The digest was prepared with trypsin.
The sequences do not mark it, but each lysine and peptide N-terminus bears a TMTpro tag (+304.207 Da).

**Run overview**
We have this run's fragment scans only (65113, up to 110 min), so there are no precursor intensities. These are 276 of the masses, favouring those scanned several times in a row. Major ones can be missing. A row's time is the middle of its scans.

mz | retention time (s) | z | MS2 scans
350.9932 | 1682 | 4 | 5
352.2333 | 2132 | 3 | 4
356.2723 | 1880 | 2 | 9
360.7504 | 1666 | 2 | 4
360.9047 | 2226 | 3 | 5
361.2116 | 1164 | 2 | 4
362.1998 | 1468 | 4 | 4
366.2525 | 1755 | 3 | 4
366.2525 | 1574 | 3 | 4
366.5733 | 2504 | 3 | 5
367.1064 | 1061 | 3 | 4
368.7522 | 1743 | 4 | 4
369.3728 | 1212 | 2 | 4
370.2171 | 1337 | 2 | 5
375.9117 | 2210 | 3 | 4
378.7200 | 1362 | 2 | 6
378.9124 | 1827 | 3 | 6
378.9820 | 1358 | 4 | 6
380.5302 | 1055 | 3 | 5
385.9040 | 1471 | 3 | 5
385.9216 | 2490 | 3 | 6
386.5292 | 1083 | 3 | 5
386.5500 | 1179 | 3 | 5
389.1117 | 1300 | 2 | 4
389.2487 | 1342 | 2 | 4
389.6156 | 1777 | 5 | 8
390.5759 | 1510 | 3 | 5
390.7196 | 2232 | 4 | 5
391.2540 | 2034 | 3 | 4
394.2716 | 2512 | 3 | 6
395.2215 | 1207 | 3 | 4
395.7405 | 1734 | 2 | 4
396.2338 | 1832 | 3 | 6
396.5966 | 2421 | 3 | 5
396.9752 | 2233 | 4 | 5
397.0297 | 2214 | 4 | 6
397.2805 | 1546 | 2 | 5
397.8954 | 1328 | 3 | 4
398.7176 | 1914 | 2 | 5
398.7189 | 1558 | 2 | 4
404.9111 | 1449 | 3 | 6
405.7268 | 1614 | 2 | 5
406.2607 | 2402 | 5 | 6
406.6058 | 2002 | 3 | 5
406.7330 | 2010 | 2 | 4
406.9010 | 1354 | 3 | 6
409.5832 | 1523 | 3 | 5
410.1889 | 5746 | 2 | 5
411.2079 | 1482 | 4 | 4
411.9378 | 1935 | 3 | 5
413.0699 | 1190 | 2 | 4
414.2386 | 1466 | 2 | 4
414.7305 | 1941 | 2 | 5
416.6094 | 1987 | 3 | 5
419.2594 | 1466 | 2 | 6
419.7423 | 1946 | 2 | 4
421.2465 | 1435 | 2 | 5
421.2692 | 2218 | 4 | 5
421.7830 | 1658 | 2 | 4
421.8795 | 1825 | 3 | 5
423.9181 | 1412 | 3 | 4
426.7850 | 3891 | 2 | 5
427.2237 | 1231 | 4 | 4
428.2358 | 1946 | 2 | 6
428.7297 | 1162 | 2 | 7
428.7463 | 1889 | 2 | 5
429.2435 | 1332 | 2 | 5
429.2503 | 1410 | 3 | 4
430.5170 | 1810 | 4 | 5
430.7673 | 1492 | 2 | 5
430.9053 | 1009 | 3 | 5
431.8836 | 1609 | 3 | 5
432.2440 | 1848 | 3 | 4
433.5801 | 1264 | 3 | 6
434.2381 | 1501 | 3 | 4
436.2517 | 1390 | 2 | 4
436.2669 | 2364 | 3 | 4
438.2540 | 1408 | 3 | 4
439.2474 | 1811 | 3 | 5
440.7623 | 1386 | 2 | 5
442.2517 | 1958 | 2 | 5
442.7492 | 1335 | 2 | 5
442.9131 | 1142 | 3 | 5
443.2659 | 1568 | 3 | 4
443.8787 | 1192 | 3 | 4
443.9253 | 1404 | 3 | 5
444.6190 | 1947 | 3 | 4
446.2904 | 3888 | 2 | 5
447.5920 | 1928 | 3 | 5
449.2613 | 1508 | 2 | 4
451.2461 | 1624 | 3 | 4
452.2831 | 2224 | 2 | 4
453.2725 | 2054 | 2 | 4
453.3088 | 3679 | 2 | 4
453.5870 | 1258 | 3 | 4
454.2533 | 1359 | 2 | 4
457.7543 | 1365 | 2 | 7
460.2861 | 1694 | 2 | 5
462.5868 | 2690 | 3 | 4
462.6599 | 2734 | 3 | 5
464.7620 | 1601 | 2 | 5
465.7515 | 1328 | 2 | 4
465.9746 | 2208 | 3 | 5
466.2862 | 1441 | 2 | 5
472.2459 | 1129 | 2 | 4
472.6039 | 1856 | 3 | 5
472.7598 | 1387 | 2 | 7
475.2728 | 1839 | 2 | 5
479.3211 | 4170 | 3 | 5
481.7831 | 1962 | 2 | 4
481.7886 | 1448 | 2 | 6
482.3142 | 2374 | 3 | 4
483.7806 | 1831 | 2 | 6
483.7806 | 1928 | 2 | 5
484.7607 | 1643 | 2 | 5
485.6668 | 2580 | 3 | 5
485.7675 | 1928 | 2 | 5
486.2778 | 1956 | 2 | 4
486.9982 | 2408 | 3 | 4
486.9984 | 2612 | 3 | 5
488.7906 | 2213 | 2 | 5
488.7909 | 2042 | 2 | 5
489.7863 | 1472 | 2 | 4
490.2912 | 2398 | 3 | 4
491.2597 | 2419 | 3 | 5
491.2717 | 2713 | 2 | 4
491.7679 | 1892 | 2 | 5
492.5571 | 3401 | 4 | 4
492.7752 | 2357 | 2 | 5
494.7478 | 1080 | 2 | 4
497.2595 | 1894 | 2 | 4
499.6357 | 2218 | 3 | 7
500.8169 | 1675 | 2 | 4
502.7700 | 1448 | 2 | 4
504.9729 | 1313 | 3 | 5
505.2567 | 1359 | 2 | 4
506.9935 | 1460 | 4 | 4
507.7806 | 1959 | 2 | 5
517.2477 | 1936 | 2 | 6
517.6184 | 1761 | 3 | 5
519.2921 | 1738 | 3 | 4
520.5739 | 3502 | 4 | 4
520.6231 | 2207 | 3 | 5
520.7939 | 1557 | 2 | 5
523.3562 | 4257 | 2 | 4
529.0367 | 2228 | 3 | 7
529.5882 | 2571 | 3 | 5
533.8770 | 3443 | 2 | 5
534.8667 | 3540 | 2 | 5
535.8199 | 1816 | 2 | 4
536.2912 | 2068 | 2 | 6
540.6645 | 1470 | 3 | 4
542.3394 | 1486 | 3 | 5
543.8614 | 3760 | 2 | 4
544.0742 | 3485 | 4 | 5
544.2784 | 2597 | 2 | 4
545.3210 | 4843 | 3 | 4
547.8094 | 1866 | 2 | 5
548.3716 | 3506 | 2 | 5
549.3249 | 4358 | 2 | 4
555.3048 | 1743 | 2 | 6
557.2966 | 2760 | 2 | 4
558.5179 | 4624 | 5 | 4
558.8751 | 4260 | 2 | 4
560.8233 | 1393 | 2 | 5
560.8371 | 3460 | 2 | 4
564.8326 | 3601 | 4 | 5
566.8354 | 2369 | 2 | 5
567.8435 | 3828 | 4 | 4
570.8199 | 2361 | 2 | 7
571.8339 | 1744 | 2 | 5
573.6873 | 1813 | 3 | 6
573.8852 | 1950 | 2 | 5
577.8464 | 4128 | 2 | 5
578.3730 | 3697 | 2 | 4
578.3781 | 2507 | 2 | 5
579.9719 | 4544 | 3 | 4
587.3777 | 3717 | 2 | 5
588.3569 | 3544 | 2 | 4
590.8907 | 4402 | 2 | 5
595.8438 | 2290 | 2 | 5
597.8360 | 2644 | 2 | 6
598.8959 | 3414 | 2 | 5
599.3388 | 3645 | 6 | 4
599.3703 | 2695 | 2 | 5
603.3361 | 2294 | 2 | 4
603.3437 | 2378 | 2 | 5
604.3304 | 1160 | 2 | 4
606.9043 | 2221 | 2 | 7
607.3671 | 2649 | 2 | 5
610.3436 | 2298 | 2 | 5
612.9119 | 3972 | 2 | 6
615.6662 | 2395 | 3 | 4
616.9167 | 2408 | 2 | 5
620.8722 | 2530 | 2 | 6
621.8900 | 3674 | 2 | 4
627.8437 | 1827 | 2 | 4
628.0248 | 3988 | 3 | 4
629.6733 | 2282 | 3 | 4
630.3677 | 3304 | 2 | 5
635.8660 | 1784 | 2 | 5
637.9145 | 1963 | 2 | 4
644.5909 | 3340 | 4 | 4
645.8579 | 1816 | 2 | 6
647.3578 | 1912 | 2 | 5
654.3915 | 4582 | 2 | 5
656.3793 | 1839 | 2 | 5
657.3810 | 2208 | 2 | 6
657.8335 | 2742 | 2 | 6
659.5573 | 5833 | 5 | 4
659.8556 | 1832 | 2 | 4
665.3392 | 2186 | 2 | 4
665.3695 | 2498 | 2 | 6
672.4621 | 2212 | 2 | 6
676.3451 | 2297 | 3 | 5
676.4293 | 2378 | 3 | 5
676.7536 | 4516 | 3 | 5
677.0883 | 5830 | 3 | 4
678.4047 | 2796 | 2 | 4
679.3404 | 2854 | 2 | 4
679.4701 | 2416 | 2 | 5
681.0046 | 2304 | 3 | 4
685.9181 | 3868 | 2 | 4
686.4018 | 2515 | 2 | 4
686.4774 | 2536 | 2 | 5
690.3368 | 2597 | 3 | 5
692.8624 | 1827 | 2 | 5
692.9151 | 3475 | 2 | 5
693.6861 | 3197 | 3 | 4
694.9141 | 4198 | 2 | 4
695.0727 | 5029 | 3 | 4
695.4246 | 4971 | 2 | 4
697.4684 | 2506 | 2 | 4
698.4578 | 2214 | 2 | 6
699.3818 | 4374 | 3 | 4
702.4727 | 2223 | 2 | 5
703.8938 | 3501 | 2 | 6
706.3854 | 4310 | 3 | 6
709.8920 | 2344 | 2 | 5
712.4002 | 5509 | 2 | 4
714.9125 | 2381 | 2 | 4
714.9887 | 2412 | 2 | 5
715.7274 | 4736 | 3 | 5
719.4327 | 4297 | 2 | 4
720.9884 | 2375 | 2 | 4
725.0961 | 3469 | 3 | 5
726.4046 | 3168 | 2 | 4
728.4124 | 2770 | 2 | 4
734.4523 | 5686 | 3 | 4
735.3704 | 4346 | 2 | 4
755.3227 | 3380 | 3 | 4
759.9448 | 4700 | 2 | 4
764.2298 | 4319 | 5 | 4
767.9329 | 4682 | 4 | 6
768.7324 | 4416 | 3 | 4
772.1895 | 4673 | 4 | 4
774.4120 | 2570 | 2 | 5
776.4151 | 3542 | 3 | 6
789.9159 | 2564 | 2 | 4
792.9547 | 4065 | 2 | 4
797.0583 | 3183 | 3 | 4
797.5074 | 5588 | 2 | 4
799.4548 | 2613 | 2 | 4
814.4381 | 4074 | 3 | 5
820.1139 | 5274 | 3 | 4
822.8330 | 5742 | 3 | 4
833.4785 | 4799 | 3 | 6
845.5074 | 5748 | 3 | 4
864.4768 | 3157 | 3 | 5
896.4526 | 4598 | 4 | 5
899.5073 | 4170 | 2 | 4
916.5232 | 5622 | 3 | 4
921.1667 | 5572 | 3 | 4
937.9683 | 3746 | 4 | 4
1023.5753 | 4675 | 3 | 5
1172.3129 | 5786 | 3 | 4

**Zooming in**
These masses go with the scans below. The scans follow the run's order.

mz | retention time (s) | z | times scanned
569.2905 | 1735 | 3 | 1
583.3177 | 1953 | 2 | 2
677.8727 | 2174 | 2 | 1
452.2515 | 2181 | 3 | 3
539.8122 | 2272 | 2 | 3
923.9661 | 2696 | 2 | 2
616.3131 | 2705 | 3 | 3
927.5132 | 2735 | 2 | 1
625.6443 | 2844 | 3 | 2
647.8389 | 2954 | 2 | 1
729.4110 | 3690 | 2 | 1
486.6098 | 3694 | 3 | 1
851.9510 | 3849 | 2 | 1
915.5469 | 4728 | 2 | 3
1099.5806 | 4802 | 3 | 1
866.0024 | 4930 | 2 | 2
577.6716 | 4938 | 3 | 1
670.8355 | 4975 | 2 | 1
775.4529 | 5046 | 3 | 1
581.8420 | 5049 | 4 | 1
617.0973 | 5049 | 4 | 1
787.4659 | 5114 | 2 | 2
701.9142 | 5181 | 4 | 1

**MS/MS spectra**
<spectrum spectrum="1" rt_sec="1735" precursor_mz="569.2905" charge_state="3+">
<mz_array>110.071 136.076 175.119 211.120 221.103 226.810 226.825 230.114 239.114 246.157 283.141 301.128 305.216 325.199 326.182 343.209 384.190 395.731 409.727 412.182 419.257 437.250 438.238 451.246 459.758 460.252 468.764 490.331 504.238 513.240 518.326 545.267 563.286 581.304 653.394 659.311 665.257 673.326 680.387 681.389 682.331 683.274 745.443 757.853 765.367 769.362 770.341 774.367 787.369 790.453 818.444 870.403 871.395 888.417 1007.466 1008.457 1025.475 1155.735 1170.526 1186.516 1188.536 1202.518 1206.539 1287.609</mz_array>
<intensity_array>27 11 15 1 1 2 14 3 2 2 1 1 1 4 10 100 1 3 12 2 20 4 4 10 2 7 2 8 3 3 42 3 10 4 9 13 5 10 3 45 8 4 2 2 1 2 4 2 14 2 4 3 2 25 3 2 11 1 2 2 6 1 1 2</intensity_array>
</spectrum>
Top hit: NVYHTQNSDPAR (very strong)
Fragment ions:
immonium H: 110.071
immonium Y: 136.076
y1: 175.119
HT-CO internal: 211.120
HT-H2O internal: 221.103
TQ internal: 230.114
HT internal: 239.114
y2: 246.157
YH internal: 301.128
intact tag: 305.216
y3-H2O: 325.199
y3-NH3: 326.182
y3: 343.209
b4^2: 409.727
b1: 419.257
b5-H2O^2: 451.246
b5^2: 460.252
a2: 490.331
y9-H2O^2: 504.238
y9^2: 513.240
b2: 518.326
y5: 545.267
precursor-H2O^3: 563.286
b7^2: 581.304
a3: 653.394
y6: 659.311
b9-H2O^2: 673.326
b3: 681.389
b9^2: 682.331
y7-H2O: 769.362
y7-NH3: 770.341
y7: 787.369
a4: 790.453
b4: 818.444
y8-H2O: 870.403
y8-NH3: 871.395
y8: 888.417
y9-H2O: 1007.466
y9-NH3: 1008.457
y9: 1025.475
y10-H2O: 1170.526
y10: 1188.536
y11: 1287.609

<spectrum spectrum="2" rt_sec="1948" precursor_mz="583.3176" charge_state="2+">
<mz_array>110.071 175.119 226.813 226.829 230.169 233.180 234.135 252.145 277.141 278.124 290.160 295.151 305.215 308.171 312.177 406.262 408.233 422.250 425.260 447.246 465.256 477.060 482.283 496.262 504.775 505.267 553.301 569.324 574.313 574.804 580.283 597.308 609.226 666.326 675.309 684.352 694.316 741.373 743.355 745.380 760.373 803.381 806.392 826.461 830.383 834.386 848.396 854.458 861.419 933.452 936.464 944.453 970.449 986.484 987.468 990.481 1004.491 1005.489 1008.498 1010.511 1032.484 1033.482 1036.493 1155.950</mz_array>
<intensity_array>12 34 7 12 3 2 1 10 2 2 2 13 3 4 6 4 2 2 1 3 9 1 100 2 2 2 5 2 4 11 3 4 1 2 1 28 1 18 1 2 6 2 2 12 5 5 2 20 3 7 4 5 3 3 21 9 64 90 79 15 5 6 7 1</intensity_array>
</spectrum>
Top hit: TYDGIHR (very strong)
Fragment ions:
immonium H: 110.071
y1: 175.119
y2-NH3: 295.151
intact tag: 305.215
GIH internal: 308.171
y2: 312.177
b1: 406.262
y3-NH3: 408.233
y3: 425.260
y4-NH3: 465.256
y4: 482.283
b6^2: 496.262
b2: 569.324
precursor-H2O^2: 574.313
precursor-NH3^2: 574.804
y5-NH3: 580.283
y5: 597.308
b3: 684.352
b4: 741.373
y6: 760.373
a5: 826.461
b5: 854.458

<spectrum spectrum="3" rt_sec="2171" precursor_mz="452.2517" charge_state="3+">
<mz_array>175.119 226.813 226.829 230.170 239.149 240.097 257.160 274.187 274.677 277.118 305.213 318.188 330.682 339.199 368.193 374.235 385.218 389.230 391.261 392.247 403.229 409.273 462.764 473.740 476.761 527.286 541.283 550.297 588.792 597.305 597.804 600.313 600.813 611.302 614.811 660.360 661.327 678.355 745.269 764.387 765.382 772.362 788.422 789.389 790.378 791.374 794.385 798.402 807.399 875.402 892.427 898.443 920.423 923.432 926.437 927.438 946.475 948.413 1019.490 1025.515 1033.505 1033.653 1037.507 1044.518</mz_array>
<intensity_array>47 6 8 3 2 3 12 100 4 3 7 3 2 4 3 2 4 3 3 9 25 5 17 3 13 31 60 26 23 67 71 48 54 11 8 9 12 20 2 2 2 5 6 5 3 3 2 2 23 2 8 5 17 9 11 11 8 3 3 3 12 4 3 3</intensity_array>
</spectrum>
Top hit: SREQFEVR (very strong)
Fragment ions:
y1: 175.119
y2-NH3: 257.160
y2: 274.187
b2^2: 274.677
FE internal: 277.118
intact tag: 305.213
b3-NH3^2: 330.682
b3^2: 339.199
y3-H2O: 385.218
b1: 392.247
y3: 403.229
y7-NH3^2: 473.740
b5^2: 476.761
b6^2: 541.283
y4: 550.297
b3-NH3: 660.360
y5-NH3: 661.327
y5: 678.355
b4-NH3: 788.422
y6-H2O: 789.389
y6-NH3: 790.378
y6: 807.399
y7-NH3: 946.475

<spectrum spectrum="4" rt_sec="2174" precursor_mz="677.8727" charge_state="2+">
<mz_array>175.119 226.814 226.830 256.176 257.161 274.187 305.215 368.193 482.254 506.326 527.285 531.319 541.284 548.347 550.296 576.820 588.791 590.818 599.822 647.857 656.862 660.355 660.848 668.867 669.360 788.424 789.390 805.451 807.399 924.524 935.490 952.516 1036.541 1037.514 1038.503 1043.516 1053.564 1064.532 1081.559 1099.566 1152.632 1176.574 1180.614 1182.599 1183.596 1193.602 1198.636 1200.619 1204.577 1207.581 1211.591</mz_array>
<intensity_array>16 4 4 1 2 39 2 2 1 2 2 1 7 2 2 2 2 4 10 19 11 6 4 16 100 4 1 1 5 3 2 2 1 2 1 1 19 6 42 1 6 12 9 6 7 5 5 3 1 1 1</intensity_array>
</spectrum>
The same neutral mass as scan 3, in a different charge state and at about the same time. Shared peaks include that scan's b6^2, y1, y2, y4 and y6.
Top hit: SREQFEVR (very strong)
Fragment ions:
y1: 175.119
y2-H2O: 256.176
y2-NH3: 257.161
y2: 274.187
intact tag: 305.215
y7^2: 482.254
b2-NH3: 531.319
b6^2: 541.284
b2: 548.347
y4: 550.296
b7^2: 590.818
precursor-H2O^2: 668.867
precursor-NH3^2: 669.360
b4-NH3: 788.424
y6-H2O: 789.390
b4: 805.451
y6: 807.399
a5: 924.524
b5-NH3: 935.490
b5: 952.516
a6: 1053.564
b6-NH3: 1064.532
b6: 1081.559

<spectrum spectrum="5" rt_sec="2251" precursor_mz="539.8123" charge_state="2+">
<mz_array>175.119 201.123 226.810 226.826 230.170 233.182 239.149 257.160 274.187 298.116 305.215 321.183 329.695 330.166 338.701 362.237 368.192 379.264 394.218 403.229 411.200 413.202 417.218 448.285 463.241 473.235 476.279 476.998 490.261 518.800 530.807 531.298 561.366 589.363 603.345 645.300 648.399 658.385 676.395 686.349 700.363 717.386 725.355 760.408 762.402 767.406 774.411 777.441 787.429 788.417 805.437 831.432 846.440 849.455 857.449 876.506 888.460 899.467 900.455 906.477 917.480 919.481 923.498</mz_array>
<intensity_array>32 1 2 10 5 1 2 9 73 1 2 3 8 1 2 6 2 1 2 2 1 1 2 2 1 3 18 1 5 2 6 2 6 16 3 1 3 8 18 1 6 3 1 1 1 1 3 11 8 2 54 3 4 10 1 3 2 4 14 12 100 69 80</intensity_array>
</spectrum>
Top hit: GNLSEVR (very strong)
Fragment ions:
y1: 175.119
LS internal: 201.123
y2-NH3: 257.160
y2: 274.187
intact tag: 305.215
LSE internal: 330.166
b1: 362.237
y3: 403.229
a2: 448.285
y4-NH3: 473.235
b2: 476.279
y4: 490.261
precursor-H2O^2: 530.807
precursor-NH3^2: 531.298
a3: 561.366
b3: 589.363
y5: 603.345
a4: 648.399
b4-H2O: 658.385
b4: 676.395
y6-NH3: 700.363
y6: 717.386
a5: 777.441
b5-H2O: 787.429
b5-NH3: 788.417
b5: 805.437

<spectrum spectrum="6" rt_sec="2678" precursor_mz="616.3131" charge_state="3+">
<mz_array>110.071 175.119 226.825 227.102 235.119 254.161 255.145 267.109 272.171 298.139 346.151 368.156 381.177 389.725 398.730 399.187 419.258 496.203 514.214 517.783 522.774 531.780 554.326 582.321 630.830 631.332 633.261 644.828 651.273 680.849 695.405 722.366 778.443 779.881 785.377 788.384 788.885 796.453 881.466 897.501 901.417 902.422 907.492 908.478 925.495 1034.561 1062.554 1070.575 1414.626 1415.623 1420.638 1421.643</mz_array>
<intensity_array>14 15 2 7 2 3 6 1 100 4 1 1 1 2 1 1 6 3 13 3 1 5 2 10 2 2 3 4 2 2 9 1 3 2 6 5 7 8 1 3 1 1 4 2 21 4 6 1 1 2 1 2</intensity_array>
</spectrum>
Top hit: NYLTEHPEATDPR (very strong)
Fragment ions:
immonium H: 110.071
y1: 175.119
PE internal: 227.102
HP internal: 235.119
y2-H2O: 254.161
y2-NH3: 255.145
EH internal: 267.109
y2: 272.171
PEA internal: 298.139
TEH internal: 368.156
PEAT internal: 399.187
b1: 419.258
PEATD internal: 514.214
b6-H2O^2: 522.774
b6^2: 531.780
a2: 554.326
b2: 582.321
b8^2: 644.828
b3: 695.405
b4-H2O: 778.443
y7: 785.377
b11^2: 788.384
b11^2+i: 788.885
b4: 796.453
a5: 897.501
b5-H2O: 907.492
b5: 925.495
a6: 1034.561
b6: 1062.554

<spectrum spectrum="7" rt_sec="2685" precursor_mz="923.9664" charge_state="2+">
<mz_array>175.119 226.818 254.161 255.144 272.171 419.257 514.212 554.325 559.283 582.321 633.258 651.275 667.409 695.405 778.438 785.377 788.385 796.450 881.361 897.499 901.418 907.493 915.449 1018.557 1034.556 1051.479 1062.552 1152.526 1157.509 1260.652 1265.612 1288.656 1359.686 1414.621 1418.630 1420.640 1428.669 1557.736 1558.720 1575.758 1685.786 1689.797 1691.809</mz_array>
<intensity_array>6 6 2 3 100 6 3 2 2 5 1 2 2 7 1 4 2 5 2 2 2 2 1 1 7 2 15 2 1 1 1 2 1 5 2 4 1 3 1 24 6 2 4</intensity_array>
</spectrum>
Same neutral mass as scan 6, at another charge and at about the same time. The peaks in common include that scan's b2, b3, b4, b6, b11^2, y1, y2 and y7.
Top hit: NYLTEHPEATDPR (very strong)
Fragment ions:
y1: 175.119
y2-H2O: 254.161
y2-NH3: 255.144
y2: 272.171
b1: 419.257
PEATD internal: 514.212
a2: 554.325
y5: 559.283
b2: 582.321
a3: 667.409
b3: 695.405
b4-H2O: 778.438
y7: 785.377
b11^2: 788.385
b4: 796.450
precursor-NH3^2: 915.449
a6: 1034.556
y9: 1051.479
b6: 1062.552
y10: 1152.526
a8: 1260.652
y11: 1265.612
b8: 1288.656
b9: 1359.686
y12: 1428.669
b11-H2O: 1557.736
b11-NH3: 1558.720
b11: 1575.758

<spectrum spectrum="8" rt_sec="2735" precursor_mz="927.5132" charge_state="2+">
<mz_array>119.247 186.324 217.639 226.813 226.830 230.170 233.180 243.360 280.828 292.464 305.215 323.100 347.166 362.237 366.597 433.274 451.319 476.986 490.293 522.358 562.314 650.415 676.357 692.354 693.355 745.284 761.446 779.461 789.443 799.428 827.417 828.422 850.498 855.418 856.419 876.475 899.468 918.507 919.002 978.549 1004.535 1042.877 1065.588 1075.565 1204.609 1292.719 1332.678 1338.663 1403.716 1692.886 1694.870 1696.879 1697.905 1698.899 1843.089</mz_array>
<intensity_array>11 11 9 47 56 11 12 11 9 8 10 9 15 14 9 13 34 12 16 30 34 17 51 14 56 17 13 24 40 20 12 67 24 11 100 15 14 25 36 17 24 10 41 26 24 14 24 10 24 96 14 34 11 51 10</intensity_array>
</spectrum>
Top hit: GAENISQAEQAK (very strong)
Fragment ions:
intact tag: 305.215
b1: 362.237
b2: 433.274
y1: 451.319
y2: 522.358
b3: 562.314
y3: 650.415
b4: 676.357
y4-H2O: 761.446
y4: 779.461
b5: 789.443
y5: 850.498
b6: 876.475
precursor-H2O^2: 918.507
precursor-NH3^2: 919.002
y6: 978.549
b7: 1004.535
y7: 1065.588
b8: 1075.565
b9: 1204.609
y9: 1292.719
b10: 1332.678
b11: 1403.716

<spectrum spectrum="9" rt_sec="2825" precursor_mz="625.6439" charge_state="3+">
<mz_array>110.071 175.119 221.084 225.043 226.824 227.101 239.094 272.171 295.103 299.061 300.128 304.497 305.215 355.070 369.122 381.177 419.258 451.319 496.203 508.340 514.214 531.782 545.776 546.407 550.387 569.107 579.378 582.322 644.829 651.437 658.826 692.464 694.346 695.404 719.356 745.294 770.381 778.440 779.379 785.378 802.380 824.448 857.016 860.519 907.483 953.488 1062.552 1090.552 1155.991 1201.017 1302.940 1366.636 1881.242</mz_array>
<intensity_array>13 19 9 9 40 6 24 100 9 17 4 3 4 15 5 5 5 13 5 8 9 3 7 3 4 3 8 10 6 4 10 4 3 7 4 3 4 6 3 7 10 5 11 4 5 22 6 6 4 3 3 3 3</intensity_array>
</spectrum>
Compared with scan 7, the neutral mass is about 27.99 Da heavier. The peaks in common include that scan's b1, b2, b3, y1, y2 and y7. Moved by the same mass, divided by the ion's charge: scan 7's b4 to 824.448, b6 to 1090.552, b11^2 to 802.380.
Top hit: NYLT(fo)EHPEATDPR (strong)
Fragment ions:
immonium H: 110.071
y1: 175.119
PE internal: 227.101
y2: 272.171
intact tag: 305.215
b1: 419.258
PEATD internal: 514.214
b6^2: 545.776
b2: 582.322
b8^2: 658.826
b9^2: 694.346
b3: 695.404
y7: 785.378
b11^2: 802.380
b4: 824.448
b5: 953.488
a6: 1062.552
b6: 1090.552

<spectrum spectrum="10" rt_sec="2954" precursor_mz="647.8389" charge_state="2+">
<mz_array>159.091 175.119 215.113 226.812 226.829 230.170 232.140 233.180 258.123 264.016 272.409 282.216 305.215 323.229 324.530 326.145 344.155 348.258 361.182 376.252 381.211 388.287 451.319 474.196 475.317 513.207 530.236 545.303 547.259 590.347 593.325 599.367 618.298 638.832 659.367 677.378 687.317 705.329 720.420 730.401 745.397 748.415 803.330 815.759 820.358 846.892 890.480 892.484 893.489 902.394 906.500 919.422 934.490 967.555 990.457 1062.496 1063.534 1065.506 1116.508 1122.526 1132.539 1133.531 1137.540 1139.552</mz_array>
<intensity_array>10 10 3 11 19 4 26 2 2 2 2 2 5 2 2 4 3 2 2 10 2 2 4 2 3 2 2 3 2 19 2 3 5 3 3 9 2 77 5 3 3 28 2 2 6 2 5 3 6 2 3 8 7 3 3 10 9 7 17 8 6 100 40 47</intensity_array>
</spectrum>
Top hit: AVDSAWEGR (very strong)
Fragment ions:
immonium W: 159.091
y1: 175.119
y2-NH3: 215.113
y2: 232.140
AW internal: 258.123
intact tag: 305.215
y3-NH3: 344.155
a1: 348.258
y3: 361.182
b1: 376.252
SAWE internal: 474.196
b2: 475.317
y4-NH3: 530.236
y4: 547.259
b3: 590.347
y5: 618.298
precursor-H2O^2: 638.832
b4-H2O: 659.367
b4: 677.378
y6-H2O: 687.317
y6: 705.329
a5: 720.420
b5-H2O: 730.401
b5: 748.415
y7-NH3: 803.330
y7: 820.358
y8-NH3: 902.394
a6: 906.500
y8: 919.422
b6: 934.490
b7: 1063.534

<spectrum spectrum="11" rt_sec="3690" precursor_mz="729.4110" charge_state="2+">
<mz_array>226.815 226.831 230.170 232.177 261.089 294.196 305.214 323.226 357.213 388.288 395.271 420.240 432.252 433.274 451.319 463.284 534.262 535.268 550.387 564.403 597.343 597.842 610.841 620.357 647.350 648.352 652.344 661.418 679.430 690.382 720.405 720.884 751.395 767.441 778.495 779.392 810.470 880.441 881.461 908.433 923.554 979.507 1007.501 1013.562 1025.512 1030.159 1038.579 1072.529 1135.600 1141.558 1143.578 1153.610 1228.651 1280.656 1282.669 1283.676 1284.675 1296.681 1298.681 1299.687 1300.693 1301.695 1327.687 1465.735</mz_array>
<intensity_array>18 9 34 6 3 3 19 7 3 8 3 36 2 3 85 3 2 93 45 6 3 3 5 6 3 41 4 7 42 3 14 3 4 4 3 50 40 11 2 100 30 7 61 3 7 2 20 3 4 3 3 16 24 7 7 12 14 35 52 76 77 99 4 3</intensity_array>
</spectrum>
Top hit: DDIMEVK (very strong)
Fragment ions:
ME internal: 261.089
intact tag: 305.214
b1: 420.240
y1: 451.319
b2: 535.268
y2: 550.387
a3: 620.357
b3: 648.352
y3-H2O: 661.418
y3: 679.430
precursor-H2O^2: 720.405
a4: 751.395
b4: 779.392
y4: 810.470
a5: 880.441
b5: 908.433
y5: 923.554
a6: 979.507
b6: 1007.501
y6: 1038.579

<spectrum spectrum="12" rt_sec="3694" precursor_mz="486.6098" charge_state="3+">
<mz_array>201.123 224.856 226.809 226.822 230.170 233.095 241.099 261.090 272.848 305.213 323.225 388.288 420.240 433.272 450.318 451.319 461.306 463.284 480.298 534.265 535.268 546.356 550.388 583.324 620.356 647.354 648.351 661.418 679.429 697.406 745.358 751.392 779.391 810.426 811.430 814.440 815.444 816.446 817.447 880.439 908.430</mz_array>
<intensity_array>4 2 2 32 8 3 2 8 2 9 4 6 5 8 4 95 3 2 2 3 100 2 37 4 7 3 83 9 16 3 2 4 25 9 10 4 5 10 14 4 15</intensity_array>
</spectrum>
Same neutral mass as scan 11, at another charge and at about the same time. The peaks in common include scan 11's b1, b2, b3, b4, b5, y1, y2 and y3.
Top hit: DDIMEVK (very strong)
Fragment ions:
ME-CO internal: 233.095
ME internal: 261.090
intact tag: 305.213
b1: 420.240
y1: 451.319
b2: 535.268
y2: 550.388
a3: 620.356
b3: 648.351
y3-H2O: 661.418
y3: 679.429
a4: 751.392
b4: 779.391
a5: 880.439
b5: 908.430

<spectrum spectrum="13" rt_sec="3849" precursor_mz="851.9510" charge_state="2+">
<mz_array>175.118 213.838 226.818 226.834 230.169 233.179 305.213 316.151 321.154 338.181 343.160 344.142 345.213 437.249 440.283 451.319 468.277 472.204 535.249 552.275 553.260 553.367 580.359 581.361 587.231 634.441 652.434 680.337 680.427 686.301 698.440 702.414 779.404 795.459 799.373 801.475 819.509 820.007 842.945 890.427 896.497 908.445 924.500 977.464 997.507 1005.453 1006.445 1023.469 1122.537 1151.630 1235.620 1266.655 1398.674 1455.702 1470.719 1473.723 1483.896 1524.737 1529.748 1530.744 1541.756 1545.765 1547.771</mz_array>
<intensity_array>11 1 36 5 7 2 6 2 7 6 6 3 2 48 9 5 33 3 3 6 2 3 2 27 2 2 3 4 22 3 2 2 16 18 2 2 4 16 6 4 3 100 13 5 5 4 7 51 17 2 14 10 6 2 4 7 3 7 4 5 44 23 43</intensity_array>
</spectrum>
Top hit: YIVN(deam)EVQDVYR (very strong)
Fragment ions:
y1: 175.118
intact tag: 305.213
y2-NH3: 321.154
y2: 338.181
VQD internal: 343.160
VN(deam)E internal: 344.142
y3: 437.249
a1: 440.283
b1: 468.277
N(deam)EVQ internal: 472.204
y4-NH3: 535.249
y4: 552.275
y9-NH3^2: 553.260
a2: 553.367
b2: 581.361
a3: 652.434
y5: 680.337
b3: 680.427
y6: 779.404
b4: 795.459
precursor-H2O^2: 842.945
y7-H2O: 890.427
a5: 896.497
y7: 908.445
b5: 924.500
y8-H2O: 1005.453
y8-NH3: 1006.445
y8: 1023.469
y9: 1122.537
b7: 1151.630
y10: 1235.620
b8: 1266.655

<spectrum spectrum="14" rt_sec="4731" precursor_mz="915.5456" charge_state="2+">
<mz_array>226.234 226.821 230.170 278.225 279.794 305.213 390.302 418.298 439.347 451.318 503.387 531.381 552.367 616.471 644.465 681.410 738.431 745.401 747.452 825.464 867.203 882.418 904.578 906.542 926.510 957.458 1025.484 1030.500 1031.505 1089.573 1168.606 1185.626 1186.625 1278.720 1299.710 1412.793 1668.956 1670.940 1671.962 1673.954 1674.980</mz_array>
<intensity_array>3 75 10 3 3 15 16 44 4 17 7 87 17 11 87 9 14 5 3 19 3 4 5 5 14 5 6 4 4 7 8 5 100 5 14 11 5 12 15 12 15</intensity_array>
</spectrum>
Top hit: LLLPYTSGETK (very strong)
Fragment ions:
intact tag: 305.213
a1: 390.302
b1: 418.298
y1: 451.318
a2: 503.387
b2: 531.381
y2: 552.367
a3: 616.471
b3: 644.465
y3: 681.410
y4: 738.431
y5: 825.464
b5: 904.578
precursor-H2O^2: 906.542
y6: 926.510
y7: 1089.573
y8-H2O: 1168.606
y8: 1186.625
b9: 1278.720
y9: 1299.710
y10: 1412.793

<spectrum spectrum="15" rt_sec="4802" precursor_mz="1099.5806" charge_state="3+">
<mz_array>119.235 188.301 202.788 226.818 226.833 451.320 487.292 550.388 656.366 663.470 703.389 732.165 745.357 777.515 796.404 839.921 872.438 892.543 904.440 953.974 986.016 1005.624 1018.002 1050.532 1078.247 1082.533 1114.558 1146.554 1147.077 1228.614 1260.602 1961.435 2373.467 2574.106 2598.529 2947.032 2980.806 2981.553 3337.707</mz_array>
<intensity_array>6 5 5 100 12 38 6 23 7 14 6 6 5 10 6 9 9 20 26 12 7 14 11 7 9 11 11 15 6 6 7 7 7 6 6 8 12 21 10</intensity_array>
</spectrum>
Top hit: TNREPVM(ox)NLSESEVQEQLDNLVK (very strong)
Fragment ions:
y1: 451.320
y2: 550.388
y3: 663.470
y4: 777.515
b11^2: 796.404
b12^2: 839.921
y5: 892.543
b13^2: 904.440
b14^2: 953.974
y6: 1005.624
b15^2: 1018.002
precursor-CH4SO^3: 1078.247
b16^2: 1082.533
b17^2: 1146.554
b19^2: 1260.602

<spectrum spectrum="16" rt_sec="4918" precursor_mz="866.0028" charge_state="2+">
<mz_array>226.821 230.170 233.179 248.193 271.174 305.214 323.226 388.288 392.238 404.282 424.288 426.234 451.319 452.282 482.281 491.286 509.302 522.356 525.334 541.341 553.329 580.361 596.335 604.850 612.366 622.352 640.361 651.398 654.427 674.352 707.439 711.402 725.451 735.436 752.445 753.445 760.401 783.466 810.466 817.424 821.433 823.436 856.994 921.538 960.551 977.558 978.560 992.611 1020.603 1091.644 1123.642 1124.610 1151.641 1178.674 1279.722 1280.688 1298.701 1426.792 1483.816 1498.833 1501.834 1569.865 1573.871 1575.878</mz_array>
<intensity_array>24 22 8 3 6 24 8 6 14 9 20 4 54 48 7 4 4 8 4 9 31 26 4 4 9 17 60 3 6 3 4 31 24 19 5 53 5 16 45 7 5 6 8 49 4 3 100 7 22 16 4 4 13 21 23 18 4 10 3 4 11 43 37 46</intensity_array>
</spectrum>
Top hit: FTSIGPLMEK (very strong)
Fragment ions:
intact tag: 305.214
a1: 424.288
y1: 451.319
b1: 452.282
a2: 525.334
b2: 553.329
y2: 580.361
a3: 612.366
b3-H2O: 622.352
b3: 640.361
y3: 711.402
a4: 725.451
b4-H2O: 735.436
b4: 753.445
b5: 810.466
precursor-H2O^2: 856.994
y5: 921.538
y6-H2O: 960.551
y6: 978.560
a7: 992.611
b7: 1020.603
y7: 1091.644
a8: 1123.642
b8: 1151.641
y8: 1178.674
y9: 1279.722
b9: 1280.688

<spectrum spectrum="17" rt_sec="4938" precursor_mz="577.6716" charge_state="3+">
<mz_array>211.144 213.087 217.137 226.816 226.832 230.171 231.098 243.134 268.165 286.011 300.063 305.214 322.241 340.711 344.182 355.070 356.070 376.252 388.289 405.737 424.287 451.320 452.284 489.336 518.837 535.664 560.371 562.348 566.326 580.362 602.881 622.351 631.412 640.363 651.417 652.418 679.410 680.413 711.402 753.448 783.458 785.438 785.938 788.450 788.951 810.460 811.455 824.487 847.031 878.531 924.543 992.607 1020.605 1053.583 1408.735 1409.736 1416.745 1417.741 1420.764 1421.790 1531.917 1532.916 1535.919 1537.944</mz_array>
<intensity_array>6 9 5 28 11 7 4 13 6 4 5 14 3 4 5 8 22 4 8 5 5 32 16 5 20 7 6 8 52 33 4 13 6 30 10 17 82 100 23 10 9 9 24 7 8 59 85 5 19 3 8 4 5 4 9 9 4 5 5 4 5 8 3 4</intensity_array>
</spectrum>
The same neutral mass as scan 16, at another charge and at about the same time. The peaks in common include scan 16's b1, b3, b4, b5, b7, y1, y2 and y3.
Top hit: FTSIGPLMEK (very strong)
Fragment ions:
IGP internal: 268.165
intact tag: 305.214
a1: 424.287
y1: 451.320
b1: 452.284
y2-H2O: 562.348
y2: 580.362
b3-H2O: 622.351
b3: 640.363
y3: 711.402
b4: 753.448
b5: 810.460
y4: 824.487
a7: 992.607
b7: 1020.605

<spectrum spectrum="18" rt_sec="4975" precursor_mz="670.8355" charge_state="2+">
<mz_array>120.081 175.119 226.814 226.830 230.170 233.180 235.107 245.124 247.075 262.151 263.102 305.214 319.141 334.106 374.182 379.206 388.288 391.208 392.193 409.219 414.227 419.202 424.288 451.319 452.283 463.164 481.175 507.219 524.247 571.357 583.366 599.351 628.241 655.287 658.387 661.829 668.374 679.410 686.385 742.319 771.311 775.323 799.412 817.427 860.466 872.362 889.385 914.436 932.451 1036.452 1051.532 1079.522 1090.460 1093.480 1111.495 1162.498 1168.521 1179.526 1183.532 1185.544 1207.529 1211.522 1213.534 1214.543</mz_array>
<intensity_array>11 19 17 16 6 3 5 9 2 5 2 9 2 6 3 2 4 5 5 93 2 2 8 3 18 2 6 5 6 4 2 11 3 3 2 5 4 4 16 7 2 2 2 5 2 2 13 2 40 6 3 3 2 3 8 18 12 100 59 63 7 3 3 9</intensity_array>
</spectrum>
Top hit: FFSMDFSR (very strong)
Fragment ions:
immonium F: 120.081
y1: 175.119
FS internal: 235.107
y2-NH3: 245.124
MD internal: 247.075
y2: 262.151
DF internal: 263.102
intact tag: 305.214
y5-H2O^2: 319.141
SMD internal: 334.106
y3-H2O: 391.208
y3-NH3: 392.193
y3: 409.219
a1: 424.288
b1: 452.283
FSMD internal: 481.175
y4-NH3: 507.219
y4: 524.247
a2: 571.357
b2: 599.351
y5: 655.287
a3: 658.387
precursor-H2O^2: 661.829
b3-H2O: 668.374
b3: 686.385
y6: 742.319
b4-H2O: 799.412
b4: 817.427
y7-NH3: 872.362
y7: 889.385
b5-H2O: 914.436
b5: 932.451
b6: 1079.522

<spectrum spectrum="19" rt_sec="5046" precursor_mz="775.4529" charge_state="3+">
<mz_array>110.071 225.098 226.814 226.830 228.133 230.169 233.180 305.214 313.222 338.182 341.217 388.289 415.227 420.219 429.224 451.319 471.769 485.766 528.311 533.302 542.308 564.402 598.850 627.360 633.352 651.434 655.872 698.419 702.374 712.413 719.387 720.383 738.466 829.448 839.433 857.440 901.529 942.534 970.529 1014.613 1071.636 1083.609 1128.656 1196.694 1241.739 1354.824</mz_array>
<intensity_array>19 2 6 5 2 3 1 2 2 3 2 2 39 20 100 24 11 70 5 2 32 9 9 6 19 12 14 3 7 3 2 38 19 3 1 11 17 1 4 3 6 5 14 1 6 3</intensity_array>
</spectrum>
Top hit: NVDSHLLLGGLYSSLK (very strong)
Fragment ions:
immonium H: 110.071
SH internal: 225.098
LGG internal: 228.133
intact tag: 305.214
SHL internal: 338.182
LLGG internal: 341.217
b5-H2O^2: 420.219
b5^2: 429.224
y1: 451.319
b6^2: 485.766
b7-H2O^2: 533.302
b7^2: 542.308
y2: 564.402
b8^2: 598.850
b9^2: 627.360
b3: 633.352
y3: 651.434
b10^2: 655.872
b4-H2O: 702.374
b11^2: 712.413
b4: 720.383
y4: 738.466
a5: 829.448
b5-H2O: 839.433
b5: 857.440
y5: 901.529
a6: 942.534
b6: 970.529
y6: 1014.613
y7: 1071.636
b7: 1083.609
y8: 1128.656
b8: 1196.694
y9: 1241.739
y10: 1354.824

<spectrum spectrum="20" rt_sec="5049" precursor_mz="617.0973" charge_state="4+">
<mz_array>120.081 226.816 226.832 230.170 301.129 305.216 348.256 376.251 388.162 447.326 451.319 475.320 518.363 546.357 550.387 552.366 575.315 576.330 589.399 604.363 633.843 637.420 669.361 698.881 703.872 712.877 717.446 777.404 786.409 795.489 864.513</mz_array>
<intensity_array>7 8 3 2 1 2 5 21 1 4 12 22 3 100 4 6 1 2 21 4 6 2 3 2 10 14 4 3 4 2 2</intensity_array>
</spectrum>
Top hit: RLPAFFDDASFVGTSVK (very strong)
Fragment ions:
immonium F: 120.081
intact tag: 305.216
y1: 451.319
y2: 550.387
b7^2: 576.330
b8^2: 633.843
y3: 637.420
b9^2: 669.361
b10-H2O^2: 703.872
b10^2: 712.877
b11-H2O^2: 777.404
b11^2: 786.409
y5: 795.489

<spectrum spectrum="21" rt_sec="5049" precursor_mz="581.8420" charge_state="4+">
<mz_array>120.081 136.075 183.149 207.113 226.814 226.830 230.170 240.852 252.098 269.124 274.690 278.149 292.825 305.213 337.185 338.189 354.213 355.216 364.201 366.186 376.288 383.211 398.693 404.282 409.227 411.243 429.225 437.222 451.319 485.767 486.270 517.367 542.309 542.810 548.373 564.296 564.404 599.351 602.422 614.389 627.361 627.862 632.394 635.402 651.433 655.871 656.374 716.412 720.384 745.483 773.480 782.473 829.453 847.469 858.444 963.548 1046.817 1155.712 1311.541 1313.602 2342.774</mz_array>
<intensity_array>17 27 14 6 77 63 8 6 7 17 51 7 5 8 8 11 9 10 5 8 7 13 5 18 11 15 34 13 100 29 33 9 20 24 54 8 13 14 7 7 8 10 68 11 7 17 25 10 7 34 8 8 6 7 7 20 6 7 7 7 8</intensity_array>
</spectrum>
The same neutral mass as scan 19, at another charge and at about the same time. The peaks in common include that scan's b5^2, b6^2, b7^2, b9^2, b10^2, y1, y2 and y3.
Top hit: NVDSHLLLGGLYSSLK (very strong)
Fragment ions:
immonium Y: 136.075
intact tag: 305.213
b5^2: 429.225
y1: 451.319
b6^2: 485.767
b6^2+i: 486.270
b7^2: 542.309
b7^2+i: 542.810
y2: 564.404
b9^2: 627.361
b9^2+i: 627.862
y3: 651.433
b10^2: 655.871
b10^2+i: 656.374
b4: 720.384

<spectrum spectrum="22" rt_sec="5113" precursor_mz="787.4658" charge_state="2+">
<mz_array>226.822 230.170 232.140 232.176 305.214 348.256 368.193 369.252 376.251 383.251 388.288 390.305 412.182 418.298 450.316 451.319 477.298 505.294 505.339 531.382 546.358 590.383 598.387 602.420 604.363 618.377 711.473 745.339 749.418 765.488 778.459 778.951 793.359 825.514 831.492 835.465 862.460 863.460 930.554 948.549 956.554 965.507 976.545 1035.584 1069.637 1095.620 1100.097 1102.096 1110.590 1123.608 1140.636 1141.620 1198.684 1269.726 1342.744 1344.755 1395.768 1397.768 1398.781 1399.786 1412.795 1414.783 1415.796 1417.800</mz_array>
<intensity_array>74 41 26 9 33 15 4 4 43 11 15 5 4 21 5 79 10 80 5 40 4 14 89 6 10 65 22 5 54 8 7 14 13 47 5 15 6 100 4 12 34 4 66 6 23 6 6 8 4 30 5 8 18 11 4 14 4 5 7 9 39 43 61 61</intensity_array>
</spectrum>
Top hit: AEIMNIFK (very strong)
Fragment ions:
intact tag: 305.214
a1: 348.256
b1: 376.251
y1: 451.319
a2: 477.298
b2: 505.294
a3: 590.383
y2: 598.387
b3: 618.377
y3: 711.473
b4: 749.418
precursor-H2O^2: 778.459
precursor-NH3^2: 778.951
y4: 825.514
a5: 835.465
b5: 863.460
a6: 948.549
y5: 956.554
b6: 976.545
y6: 1069.637
a7: 1095.620
b7: 1123.608
y7: 1198.684

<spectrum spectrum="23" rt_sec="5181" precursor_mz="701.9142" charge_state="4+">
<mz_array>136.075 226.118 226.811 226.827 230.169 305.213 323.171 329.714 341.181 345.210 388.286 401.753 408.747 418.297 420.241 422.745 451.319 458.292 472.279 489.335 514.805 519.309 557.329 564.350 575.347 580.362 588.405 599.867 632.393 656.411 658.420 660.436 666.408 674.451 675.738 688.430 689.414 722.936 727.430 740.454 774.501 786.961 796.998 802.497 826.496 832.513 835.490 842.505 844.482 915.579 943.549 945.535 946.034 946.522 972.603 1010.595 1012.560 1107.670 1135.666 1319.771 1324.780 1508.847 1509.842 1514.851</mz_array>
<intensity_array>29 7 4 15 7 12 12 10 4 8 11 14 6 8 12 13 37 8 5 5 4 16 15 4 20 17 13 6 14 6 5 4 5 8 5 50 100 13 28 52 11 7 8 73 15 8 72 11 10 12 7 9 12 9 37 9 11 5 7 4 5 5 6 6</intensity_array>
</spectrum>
Top hit: DVLGLLGYPQKGEVFEK (very strong)
Fragment ions:
immonium Y: 136.075
PQ internal: 226.118
intact tag: 305.213
b1: 420.241
y1: 451.319
b2: 519.309
y9^3: 557.329
y2: 580.362
b3: 632.393
PQK internal: 658.420
b4: 689.414
y7^2: 722.936
y3: 727.430
a5: 774.501
y8^2: 786.961
b5: 802.497
y4: 826.496
y9^2: 835.490
PQKGE internal: 844.482
b6: 915.579
PQKGEV internal: 943.549
y11^2: 945.535
y11^2+i: 946.034
b7: 972.603
y6: 1012.560
a8: 1107.670
b8: 1135.666

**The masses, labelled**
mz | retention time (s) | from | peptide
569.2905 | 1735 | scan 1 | NVYHTQNSDPAR
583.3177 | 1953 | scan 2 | TYDGIHR
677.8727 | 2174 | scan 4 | SREQFEVR
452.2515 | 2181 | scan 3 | SREQFEVR
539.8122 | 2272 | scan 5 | GNLSEVR
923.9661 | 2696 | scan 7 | NYLTEHPEATDPR
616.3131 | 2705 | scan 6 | NYLTEHPEATDPR
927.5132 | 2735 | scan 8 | GAENISQAEQAK
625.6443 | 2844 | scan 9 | NYLT(fo)EHPEATDPR
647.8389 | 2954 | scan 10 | AVDSAWEGR
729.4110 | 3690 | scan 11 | DDIMEVK
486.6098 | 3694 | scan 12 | DDIMEVK
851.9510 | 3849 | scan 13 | YIVN(deam)EVQDVYR
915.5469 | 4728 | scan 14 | LLLPYTSGETK
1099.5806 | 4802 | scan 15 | TNREPVM(ox)NLSESEVQEQLDNLVK
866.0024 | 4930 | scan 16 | FTSIGPLMEK
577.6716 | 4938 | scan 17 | FTSIGPLMEK
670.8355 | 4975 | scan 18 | FFSMDFSR
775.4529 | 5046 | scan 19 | NVDSHLLLGGLYSSLK
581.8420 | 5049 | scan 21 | NVDSHLLLGGLYSSLK
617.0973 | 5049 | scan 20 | RLPAFFDDASFVGTSVK
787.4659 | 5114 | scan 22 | AEIMNIFK
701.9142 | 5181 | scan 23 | DVLGLLGYPQKGEVFEK